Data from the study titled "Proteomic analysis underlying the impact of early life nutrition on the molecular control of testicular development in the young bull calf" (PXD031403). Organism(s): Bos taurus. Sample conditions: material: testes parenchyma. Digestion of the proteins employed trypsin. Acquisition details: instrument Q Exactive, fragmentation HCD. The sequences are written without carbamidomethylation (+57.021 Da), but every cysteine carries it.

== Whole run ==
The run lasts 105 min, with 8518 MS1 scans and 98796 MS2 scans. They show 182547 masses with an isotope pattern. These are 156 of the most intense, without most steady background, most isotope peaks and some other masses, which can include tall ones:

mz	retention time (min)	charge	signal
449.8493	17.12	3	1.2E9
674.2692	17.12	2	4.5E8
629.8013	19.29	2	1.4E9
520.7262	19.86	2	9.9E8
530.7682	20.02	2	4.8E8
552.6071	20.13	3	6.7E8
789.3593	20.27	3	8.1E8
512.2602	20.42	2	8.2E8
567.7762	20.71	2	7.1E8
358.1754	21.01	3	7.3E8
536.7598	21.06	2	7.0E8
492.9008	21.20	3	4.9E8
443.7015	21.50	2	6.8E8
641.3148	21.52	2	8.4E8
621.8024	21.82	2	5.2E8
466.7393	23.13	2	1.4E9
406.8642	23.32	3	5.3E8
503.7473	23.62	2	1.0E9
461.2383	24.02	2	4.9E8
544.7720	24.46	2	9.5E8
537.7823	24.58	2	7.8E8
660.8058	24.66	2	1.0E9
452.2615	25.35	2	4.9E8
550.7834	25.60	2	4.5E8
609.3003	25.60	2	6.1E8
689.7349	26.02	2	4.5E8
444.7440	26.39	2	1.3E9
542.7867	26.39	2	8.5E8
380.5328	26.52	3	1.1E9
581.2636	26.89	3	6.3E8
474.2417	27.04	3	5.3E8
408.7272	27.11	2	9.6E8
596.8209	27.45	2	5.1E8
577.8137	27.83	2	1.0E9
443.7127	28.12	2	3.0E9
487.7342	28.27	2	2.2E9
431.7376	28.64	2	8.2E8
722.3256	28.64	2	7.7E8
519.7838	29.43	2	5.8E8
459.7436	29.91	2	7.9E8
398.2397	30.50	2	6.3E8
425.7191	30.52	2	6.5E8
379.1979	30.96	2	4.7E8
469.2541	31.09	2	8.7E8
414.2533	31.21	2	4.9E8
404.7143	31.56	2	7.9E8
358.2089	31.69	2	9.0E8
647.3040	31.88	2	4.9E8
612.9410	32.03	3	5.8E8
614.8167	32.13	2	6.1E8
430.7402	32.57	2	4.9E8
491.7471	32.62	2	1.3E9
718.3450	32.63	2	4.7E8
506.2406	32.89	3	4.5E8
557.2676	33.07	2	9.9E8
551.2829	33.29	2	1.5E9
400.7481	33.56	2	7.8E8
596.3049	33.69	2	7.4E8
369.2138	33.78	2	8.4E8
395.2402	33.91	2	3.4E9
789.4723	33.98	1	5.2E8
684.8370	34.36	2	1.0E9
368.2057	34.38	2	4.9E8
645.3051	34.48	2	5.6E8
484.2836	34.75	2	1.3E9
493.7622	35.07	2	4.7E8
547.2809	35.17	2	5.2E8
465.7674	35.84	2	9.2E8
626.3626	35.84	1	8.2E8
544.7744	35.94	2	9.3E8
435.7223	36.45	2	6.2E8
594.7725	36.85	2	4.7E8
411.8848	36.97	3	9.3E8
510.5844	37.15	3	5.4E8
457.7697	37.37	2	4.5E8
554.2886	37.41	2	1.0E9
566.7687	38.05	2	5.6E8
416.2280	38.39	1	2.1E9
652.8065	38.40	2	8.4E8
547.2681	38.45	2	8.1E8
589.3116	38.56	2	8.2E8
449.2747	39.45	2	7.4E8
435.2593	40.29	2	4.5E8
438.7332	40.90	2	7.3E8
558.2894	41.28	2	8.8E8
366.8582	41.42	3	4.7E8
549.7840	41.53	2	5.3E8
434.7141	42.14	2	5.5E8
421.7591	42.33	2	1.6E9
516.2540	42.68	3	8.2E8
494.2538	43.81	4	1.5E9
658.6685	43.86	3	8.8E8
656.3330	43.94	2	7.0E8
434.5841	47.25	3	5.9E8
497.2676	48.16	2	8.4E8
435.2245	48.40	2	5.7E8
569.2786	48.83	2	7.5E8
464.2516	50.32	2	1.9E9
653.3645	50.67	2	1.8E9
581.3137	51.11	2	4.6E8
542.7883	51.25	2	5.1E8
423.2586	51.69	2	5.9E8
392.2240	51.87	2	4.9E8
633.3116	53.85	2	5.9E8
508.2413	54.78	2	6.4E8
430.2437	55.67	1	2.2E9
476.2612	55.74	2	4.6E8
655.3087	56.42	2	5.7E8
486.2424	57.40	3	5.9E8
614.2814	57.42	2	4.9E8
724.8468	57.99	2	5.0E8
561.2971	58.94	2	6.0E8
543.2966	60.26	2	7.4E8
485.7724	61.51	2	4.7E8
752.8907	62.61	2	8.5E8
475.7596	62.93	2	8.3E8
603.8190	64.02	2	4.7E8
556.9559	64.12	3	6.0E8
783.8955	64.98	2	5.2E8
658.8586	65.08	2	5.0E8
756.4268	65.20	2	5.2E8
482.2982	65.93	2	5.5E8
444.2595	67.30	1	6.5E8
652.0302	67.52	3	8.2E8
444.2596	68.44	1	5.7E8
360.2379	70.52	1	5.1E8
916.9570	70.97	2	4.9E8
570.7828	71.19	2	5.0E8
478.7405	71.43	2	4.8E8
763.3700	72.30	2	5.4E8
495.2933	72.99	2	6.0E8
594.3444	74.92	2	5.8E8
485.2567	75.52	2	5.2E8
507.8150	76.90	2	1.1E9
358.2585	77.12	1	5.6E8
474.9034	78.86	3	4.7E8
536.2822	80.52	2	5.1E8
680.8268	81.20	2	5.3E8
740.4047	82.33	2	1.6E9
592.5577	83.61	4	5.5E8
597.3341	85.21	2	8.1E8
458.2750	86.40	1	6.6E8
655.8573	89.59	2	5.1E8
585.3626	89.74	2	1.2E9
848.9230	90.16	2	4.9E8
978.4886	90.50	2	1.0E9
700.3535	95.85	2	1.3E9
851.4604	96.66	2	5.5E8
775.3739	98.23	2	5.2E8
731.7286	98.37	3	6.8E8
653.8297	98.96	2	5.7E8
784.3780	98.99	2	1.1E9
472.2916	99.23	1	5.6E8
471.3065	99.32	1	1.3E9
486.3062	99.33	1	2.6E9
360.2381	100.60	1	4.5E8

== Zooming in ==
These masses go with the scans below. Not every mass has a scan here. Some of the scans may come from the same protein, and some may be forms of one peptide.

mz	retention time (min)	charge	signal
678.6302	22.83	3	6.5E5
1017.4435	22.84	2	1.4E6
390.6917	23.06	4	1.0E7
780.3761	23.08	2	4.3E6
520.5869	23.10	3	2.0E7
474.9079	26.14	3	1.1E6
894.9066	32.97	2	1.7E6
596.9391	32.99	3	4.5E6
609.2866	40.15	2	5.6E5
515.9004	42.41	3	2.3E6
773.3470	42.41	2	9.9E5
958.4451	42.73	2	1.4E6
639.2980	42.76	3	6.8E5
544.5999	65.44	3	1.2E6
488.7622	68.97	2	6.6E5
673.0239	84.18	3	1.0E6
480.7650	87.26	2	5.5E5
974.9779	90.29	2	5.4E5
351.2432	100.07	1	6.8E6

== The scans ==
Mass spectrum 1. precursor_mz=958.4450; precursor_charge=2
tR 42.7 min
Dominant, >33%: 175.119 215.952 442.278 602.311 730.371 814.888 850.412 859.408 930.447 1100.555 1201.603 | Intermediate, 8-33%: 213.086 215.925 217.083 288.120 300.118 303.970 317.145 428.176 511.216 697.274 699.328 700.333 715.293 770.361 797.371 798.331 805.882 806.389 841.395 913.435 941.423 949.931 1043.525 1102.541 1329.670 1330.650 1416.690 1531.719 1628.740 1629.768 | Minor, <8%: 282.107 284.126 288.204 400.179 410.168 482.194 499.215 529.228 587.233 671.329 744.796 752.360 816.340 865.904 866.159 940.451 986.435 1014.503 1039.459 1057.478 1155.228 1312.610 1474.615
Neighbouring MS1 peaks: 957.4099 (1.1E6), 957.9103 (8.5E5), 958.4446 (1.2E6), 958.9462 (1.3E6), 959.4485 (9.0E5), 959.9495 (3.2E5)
Annotated peaks: 175.12 [y1] | 288.20 [y2] | 442.28 [y4] | 602.31 [y5] | 730.37 [y6] | 859.41 [y7] | 930.45 [y8] | 1043.53 [y9] | 1100.56 [y10] | 1201.60 [y11] | 1329.67 [y12] | 1416.69 [y13] | 1531.72 [y14] | 814.89 [y15++] | 850.41 [y16++] | 217.08 [b2] | 288.12 [b3] | 587.23 [b6] | 715.29 [b7] | 816.34 [b8] | 986.44 [b10] | 1057.48 [b11] | 1474.62 [b14] | 841.40 [y7-H2O] | 913.44 [y8-NH3] | 700.33 [y13-NH3++] | 805.88 [y15-H2O++] | 806.39 [y15-NH3++] | 482.19 [b5-H2O] | 697.27 [b7-H2O] | 798.33 [b8-H2O] | 1039.46 [b11-H2O] | 949.93 [precursor-NH3++] | 213.09 [PD internal] | 282.11 [PDS-H2O internal] | 284.13 [DAP internal] | 300.12 [PDS internal] | 317.15 [SQT internal] | 428.18 [PDSQ internal] | 529.23 [PDSQT internal]
Peptide: TDAPDSQTGLAEQCPGIR
Confidence: very high, 99%
From: Cyclin-dependent kinase inhibitor 1B (CDKN1B, A6QLS3)

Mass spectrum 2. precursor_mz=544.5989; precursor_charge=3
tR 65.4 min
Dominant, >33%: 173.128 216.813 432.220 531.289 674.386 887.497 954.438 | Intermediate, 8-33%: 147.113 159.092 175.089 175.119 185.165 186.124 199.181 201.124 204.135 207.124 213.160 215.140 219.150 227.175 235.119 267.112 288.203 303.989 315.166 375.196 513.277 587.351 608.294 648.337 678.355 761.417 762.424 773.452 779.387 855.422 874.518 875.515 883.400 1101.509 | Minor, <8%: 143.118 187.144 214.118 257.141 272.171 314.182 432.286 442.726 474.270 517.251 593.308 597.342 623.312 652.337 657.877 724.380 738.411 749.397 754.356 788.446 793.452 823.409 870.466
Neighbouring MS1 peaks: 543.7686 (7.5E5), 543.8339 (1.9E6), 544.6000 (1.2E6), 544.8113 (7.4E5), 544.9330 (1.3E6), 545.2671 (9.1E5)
Annotated peaks: 175.12 [y1] | 375.20 [y3] | 432.22 [y4] | 531.29 [y5] | 678.36 [y6] | 749.40 [y7] | 608.29 [y11++] | 754.36 [b7] | 883.40 [b8] | 954.44 [b9] | 1101.51 [b10] | 513.28 [y5-H2O] | 257.14 [y5-H2O++] | 175.09 [a2]
Peptide: AMTIHEAEAFVGAER
Confidence: very high, 99%
From: Plexin-B2 (PLXNB2, G3X755)
Likely co-fragmented peptide: TVNVSLADLR (2+, m/z 544.31): 201.12 [b2] | 288.20 [y2] | 315.17 [b3] | 474.27 [y4] | 587.35 [y5] | 674.39 [y6] | 773.45 [y7] | 887.50 [y8]

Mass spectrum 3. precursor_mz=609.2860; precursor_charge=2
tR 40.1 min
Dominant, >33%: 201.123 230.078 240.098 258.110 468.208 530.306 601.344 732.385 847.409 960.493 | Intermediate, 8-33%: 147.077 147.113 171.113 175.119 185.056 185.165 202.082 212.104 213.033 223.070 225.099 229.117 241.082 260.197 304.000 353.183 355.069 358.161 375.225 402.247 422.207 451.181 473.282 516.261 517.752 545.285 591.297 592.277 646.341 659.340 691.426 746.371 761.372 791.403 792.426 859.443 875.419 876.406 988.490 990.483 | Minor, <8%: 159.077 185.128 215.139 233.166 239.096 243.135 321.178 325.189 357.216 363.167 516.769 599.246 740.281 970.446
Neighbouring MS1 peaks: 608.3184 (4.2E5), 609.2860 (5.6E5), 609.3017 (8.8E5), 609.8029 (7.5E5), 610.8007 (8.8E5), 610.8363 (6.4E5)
Annotated peaks: 147.11 [y1] | 260.20 [y2] | 375.23 [y3] | 646.34 [y6] | 761.37 [y7] | 875.42 [y8] | 988.49 [y9] | 230.08 [b2] | 357.22 [y3-H2O] | 202.08 [a2]
Peptide: DNLNDDGVDLK
Confidence: high, 90%
From: Tyrosine-protein kinase (Lyn, D4QGC1)
Likely co-fragmented peptide: EQLDMAGAQVR (2+, m/z 609.30): 175.12 [y1] | 258.11 [b2] | 402.25 [y3] | 473.28 [y4] | 530.31 [y5] | 601.34 [y6] | 732.39 [y7] | 847.41 [y8] | 960.49 [y9]

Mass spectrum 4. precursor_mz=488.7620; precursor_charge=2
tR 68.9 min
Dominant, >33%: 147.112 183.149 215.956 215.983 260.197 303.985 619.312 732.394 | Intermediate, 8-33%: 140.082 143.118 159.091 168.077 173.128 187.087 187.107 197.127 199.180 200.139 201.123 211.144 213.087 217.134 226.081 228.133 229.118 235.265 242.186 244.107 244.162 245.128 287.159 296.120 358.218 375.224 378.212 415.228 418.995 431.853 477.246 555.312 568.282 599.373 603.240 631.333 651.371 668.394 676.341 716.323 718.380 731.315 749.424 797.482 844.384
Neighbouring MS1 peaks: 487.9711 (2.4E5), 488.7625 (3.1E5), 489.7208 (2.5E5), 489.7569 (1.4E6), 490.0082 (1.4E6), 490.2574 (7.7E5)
Annotated peaks: 147.11 [y1] | 260.20 [y2] | 619.31 [y5] | 732.39 [y6] | 415.23 [y7++] | 245.13 [b2] | 242.19 [y2-H2O] | 555.31 [y5-CH4SO] | 668.39 [y6-CH4SO] | 217.13 [a2]
Peptide: FPLPDM(ox)LK
Confidence: very high, 98%
From: ubiquitinyl hydrolase 1 (USP28, A0A3Q1MDU2)

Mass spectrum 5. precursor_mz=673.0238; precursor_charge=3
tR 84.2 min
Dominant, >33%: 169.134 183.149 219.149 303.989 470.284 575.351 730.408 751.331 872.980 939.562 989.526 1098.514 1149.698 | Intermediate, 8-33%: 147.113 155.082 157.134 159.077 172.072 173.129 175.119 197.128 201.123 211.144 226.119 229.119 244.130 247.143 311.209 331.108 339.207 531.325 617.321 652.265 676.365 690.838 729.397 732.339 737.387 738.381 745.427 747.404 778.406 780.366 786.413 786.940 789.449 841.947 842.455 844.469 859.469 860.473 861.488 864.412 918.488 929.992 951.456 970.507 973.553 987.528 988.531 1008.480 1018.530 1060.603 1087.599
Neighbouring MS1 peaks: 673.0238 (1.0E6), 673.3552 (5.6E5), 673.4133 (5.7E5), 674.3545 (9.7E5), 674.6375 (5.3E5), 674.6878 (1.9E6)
Annotated peaks: 147.11 [y1] | 531.33 [y4] | 747.40 [y6] | 860.47 [y7] | 973.55 [y8] | 1060.60 [y9] | 730.41 [y13++] | 786.94 [y14++] | 844.47 [y15++] | 872.98 [y16++] | 929.99 [y17++] | 159.08 [b2] | 729.40 [y6-H2O]
Peptide: ASNGDITQAVSLLTDERVK
Confidence: very high, 99%
From: ubiquitinyl hydrolase 1 (USP28, A0A3Q1MDU2)

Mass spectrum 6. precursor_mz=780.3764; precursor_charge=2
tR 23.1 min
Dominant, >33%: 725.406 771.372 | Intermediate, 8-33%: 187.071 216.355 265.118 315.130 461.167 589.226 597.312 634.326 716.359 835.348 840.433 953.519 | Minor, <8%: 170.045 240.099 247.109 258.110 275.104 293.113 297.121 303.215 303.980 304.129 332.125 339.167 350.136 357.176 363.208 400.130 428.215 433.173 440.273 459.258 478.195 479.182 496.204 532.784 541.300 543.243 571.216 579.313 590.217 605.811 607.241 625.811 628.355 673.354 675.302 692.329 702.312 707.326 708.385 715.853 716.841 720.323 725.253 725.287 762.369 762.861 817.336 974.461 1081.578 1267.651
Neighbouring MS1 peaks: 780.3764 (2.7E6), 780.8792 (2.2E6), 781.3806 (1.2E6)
Annotated peaks: 303.22 [y2] | 440.27 [y3] | 628.36 [y5] | 725.41 [y6] | 363.21 [y6++] | 840.43 [y7] | 953.52 [y8] | 1081.58 [y9] | 541.30 [y9++] | 605.81 [y10++] | 1267.65 [y11] | 634.33 [y11++] | 715.85 [y12++] | 293.11 [b2] | 350.14 [b3] | 479.18 [b4] | 607.24 [b5] | 720.32 [b6] | 835.35 [b7] | 707.33 [b12++] | 708.39 [y6-NH3] | 532.78 [y9-NH3++] | 625.81 [y11-NH3++] | 275.10 [b2-H2O] | 332.13 [b3-H2O] | 461.17 [b4-H2O] | 589.23 [b5-H2O] | 590.22 [b5-NH3] | 702.31 [b6-H2O] | 817.34 [b7-H2O] | 265.12 [a2] | 692.33 [a6] | 771.37 [precursor-H2O++] | 187.07 [GE internal] | 240.10 [EQ-H2O internal] | 258.11 [EQ internal] | 297.12 [GEQ-H2O internal] | 315.13 [GEQ internal] | 357.18 [QID internal] | 428.22 [GEQI internal] | 478.20 [YGEQ internal]
Peptide: EYGEQIDPSTHRK
Confidence: very high, 99%
From: Canopy 2 homolog (Zebrafish) (CNPY2, Q1LZ72)

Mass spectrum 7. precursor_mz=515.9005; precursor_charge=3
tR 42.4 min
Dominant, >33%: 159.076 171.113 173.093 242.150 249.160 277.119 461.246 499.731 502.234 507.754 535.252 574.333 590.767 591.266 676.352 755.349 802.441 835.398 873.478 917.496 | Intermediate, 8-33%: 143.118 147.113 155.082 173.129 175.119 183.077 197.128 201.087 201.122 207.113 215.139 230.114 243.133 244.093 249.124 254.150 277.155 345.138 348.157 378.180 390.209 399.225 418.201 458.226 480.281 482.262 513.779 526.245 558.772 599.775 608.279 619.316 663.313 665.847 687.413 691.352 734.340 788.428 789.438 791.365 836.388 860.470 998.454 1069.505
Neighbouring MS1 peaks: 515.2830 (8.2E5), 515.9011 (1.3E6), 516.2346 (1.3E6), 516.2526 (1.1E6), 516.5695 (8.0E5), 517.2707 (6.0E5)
Annotated peaks: 147.11 [y1] | 482.26 [y4] | 619.32 [y5] | 734.34 [y6] | 835.40 [y7] | 418.20 [y7++] | 998.45 [y8] | 499.73 [y8++] | 1069.51 [y9] | 535.25 [y9++] | 599.78 [y10++] | 201.09 [b2] | 348.16 [b3] | 526.25 [y9-H2O++] | 590.77 [y10-H2O++] | 591.27 [y10-NH3++] | 183.08 [b2-H2O] | 173.09 [a2]
Peptide: EAFEAYTDHATYK
Confidence: very high, 99%
From: Plexin-B2 (PLXNB2, G3X755)

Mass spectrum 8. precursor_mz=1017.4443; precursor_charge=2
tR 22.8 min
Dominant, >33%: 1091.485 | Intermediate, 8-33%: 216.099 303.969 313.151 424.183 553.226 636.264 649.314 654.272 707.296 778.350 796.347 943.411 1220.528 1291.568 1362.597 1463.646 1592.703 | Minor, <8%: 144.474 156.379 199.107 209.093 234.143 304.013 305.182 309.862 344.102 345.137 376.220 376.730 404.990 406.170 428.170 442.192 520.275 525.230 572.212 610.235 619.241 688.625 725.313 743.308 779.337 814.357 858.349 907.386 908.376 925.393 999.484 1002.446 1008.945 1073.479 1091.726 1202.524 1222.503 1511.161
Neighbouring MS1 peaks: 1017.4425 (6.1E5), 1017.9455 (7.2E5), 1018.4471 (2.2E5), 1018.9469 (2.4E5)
Annotated peaks: 234.14 [y2] | 305.18 [y3] | 376.22 [y4] | 520.28 [y6] | 649.31 [y7] | 778.35 [y8] | 907.39 [y9] | 1091.49 [y11] | 1220.53 [y12] | 1291.57 [y13] | 1362.60 [y14] | 1463.65 [y15] | 1592.70 [y16] | 442.19 [b4] | 743.31 [b7] | 814.36 [b8] | 943.41 [b9] | 1073.48 [y11-H2O] | 1202.52 [y12-H2O] | 209.09 [b2-H2O] | 424.18 [b4-H2O] | 553.23 [b5-H2O] | 654.27 [b6-H2O] | 725.31 [b7-H2O] | 796.35 [b8-H2O] | 925.39 [b9-H2O] | 199.11 [a2] | 1008.95 [precursor-NH3++] | 216.10 [SQ internal] | 313.15 [PSQ internal]
Peptide: EPSQETAAEPSEEEGSAASK
Confidence: very high, 99%
From: ubiquitinyl hydrolase 1 (USP28, A0A3Q1MDU2)

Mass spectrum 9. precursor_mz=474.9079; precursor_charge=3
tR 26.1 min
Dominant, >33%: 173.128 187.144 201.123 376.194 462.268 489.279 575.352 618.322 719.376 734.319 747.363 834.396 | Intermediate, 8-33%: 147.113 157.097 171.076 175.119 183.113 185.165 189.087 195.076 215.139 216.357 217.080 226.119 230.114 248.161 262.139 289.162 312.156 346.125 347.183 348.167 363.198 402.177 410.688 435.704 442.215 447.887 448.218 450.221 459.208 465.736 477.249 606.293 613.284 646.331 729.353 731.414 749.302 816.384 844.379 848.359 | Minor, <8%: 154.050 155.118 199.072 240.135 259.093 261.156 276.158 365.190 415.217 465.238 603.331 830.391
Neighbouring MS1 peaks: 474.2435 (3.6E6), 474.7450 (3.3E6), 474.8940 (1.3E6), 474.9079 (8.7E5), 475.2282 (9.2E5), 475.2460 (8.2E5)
Annotated peaks: 175.12 [y1] | 363.20 [y3] | 462.27 [y4] | 575.35 [y5] | 749.30 [b8] | 848.36 [b9]
Peptide: GNGPHDNGVIVSTR
Confidence: high, 90%
From: Plexin-B2 (PLXNB2, G3X755)

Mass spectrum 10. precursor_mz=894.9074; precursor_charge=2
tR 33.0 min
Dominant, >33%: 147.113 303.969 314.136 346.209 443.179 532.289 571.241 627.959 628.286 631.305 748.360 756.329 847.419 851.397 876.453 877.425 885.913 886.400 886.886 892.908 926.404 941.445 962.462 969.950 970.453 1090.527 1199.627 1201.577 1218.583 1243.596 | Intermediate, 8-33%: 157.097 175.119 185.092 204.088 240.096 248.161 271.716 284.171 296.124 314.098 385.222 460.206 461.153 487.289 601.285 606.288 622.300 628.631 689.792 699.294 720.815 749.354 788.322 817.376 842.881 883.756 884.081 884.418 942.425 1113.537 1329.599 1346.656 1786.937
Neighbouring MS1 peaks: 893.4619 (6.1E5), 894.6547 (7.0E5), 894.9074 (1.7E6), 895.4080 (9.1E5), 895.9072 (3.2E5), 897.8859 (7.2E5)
Annotated peaks: 147.11 [y1] | 284.17 [y2] | 385.22 [y3] | 532.29 [y4] | 748.36 [y6] | 847.42 [y7] | 962.46 [y8] | 1090.53 [y9] | 1218.58 [y10] | 1346.66 [y11] | 851.40 [y14++] | 185.09 [b2] | 314.14 [b3] | 443.18 [b4] | 571.24 [b5] | 699.29 [b6] | 601.29 [y10-NH3++] | 1329.60 [y11-NH3] | 842.88 [y14-NH3++] | 296.12 [b3-H2O] | 157.10 [a2] | 885.91 [precursor-H2O++] | 886.40 [precursor-NH3++]
Peptide: SPEEQQQDVSEFTHK
Confidence: very high, 99%
From: ubiquitinyl hydrolase 1 (USP28, A0A3Q1MDU2)

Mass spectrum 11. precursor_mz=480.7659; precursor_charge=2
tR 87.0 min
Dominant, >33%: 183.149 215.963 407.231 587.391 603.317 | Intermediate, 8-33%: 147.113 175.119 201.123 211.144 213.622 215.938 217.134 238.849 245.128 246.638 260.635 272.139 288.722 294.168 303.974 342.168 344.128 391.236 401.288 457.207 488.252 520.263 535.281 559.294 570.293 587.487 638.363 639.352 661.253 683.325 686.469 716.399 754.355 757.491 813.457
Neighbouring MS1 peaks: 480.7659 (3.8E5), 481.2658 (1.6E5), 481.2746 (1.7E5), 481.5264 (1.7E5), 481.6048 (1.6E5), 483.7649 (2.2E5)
Against scan 4, the neutral mass is about 15.99 Da lighter. The peaks in common include that scan's b2 and y1. Moved by the same mass, divided by the ion's charge: scan 4's y5 to 603.32, y6 to 716.40, y7++ to 407.23.
Annotated peaks: 147.11 [y1] | 391.24 [y3] | 603.32 [y5] | 716.40 [y6] | 813.46 [y7] | 407.23 [y7++] | 245.13 [b2] | 570.29 [b5] | 488.25 [y4-H2O] | 683.33 [b6-H2O] | 217.13 [a2] | 344.13 [PDM internal]
Peptide: FPLPDMLK
Confidence: very high, 98%
From: ubiquitinyl hydrolase 1 (USP28, A0A3Q1MDU2)
Likely co-fragmented peptide: RHPEYAVSVLLR (3+, m/z 480.61): 175.12 [y1] | 294.17 [b2] | 401.29 [y3] | 520.26 [b4] | 587.39 [y5] | 757.49 [y7]

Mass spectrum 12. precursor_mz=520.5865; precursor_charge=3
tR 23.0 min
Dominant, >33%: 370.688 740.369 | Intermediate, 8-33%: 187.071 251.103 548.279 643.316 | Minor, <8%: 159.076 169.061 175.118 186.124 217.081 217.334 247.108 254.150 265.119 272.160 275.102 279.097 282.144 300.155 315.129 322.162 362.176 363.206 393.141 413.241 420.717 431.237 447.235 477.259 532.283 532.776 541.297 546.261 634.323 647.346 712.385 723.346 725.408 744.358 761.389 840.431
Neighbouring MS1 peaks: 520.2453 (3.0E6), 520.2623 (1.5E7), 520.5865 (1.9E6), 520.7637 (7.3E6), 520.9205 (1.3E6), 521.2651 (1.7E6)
Same neutral mass as scan 6, in a different charge state and at about the same time. The peaks in common include that scan's y6, y6++, y7, y9++ and y11++.
Annotated peaks: 725.41 [y6] | 363.21 [y6++] | 840.43 [y7] | 420.72 [y7++] | 477.26 [y8++] | 541.30 [y9++] | 634.32 [y11++] | 532.28 [y9-H2O++] | 532.78 [y9-NH3++] | 275.10 [b2-H2O] | 265.12 [a2]
Peptide: EYGEQIDPSTHRK
Confidence: high, 90%
From: Canopy 2 homolog (Zebrafish) (CNPY2, Q1LZ72)
Likely co-fragmented peptide: EGIPPDQQR (2+, m/z 520.26): 175.12 [y1] | 187.07 [b2] | 300.16 [b3] | 431.24 [y3] | 546.26 [y4] | 643.32 [y5] | 740.37 [y6]

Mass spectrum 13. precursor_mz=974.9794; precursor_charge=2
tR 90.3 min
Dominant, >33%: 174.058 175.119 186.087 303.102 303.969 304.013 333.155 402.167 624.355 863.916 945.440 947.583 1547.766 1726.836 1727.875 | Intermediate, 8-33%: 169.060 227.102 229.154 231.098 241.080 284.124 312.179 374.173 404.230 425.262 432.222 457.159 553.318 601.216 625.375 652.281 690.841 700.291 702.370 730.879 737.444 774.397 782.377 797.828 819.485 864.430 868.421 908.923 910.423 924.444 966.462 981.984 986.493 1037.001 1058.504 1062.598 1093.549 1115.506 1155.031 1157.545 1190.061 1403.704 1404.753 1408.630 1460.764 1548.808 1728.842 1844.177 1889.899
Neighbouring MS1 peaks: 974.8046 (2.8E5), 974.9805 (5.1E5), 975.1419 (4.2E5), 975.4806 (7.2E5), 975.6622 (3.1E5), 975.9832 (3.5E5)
Annotated peaks: 175.12 [y1] | 312.18 [y2] | 425.26 [y3] | 553.32 [y4] | 624.36 [y5] | 737.44 [y6] | 947.58 [y8] | 1062.60 [y9] | 1403.70 [y12] | 702.37 [y12++] | 1460.76 [y13] | 730.88 [y13++] | 1547.77 [y14] | 774.40 [y14++] | 174.06 [b1] | 303.10 [b2] | 402.17 [b3] | 374.17 [a3] | 966.46 [precursor-NH3++] | 284.12 [GPE internal] | 457.16 [PEDD internal]
Peptide: (ac)-MEVSGPEDDPLLAQLHR
Confidence: very high, 99%
From: ATPase WRNIP1 (WRNIP1, A6QR70)

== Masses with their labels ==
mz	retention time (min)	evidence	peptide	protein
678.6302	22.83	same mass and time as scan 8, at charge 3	EPSQETAAEPSEEEGSAASK	USP28
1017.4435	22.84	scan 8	EPSQETAAEPSEEEGSAASK	USP28
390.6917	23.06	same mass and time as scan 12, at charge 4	EYGEQIDPSTHRK	CNPY2
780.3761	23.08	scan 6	EYGEQIDPSTHRK	CNPY2
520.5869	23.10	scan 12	EYGEQIDPSTHRK	CNPY2
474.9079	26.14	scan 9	GNGPHDNGVIVSTR	PLXNB2
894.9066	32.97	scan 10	SPEEQQQDVSEFTHK	USP28
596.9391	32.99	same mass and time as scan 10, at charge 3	SPEEQQQDVSEFTHK	USP28
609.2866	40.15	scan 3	DNLNDDGVDLK	Lyn
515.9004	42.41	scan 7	EAFEAYTDHATYK	PLXNB2
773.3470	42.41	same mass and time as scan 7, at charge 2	EAFEAYTDHATYK	PLXNB2
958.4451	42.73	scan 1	TDAPDSQTGLAEQCPGIR	CDKN1B
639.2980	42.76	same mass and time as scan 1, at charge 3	TDAPDSQTGLAEQCPGIR	CDKN1B
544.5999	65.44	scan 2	AMTIHEAEAFVGAER	PLXNB2
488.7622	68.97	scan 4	FPLPDM(ox)LK	USP28
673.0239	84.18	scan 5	ASNGDITQAVSLLTDERVK	USP28
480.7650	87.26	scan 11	FPLPDMLK	USP28
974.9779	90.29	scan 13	(ac)-MEVSGPEDDPLLAQLHR	WRNIP1
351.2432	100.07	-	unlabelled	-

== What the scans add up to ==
- Scans 2, 7 and 9: 3 peptides of Plexin-B2 (PLXNB2, G3X755). These scans cover residues 268-281, 290-302 and 1222-1236 of its 1938 residues.
- Scans 4, 5, 8, 10 and 11: 4 peptides of ubiquitinyl hydrolase 1 (USP28, A0A3Q1MDU2). These scans cover residues 20-58, 221-235 and 412-419 of its 1023 residues.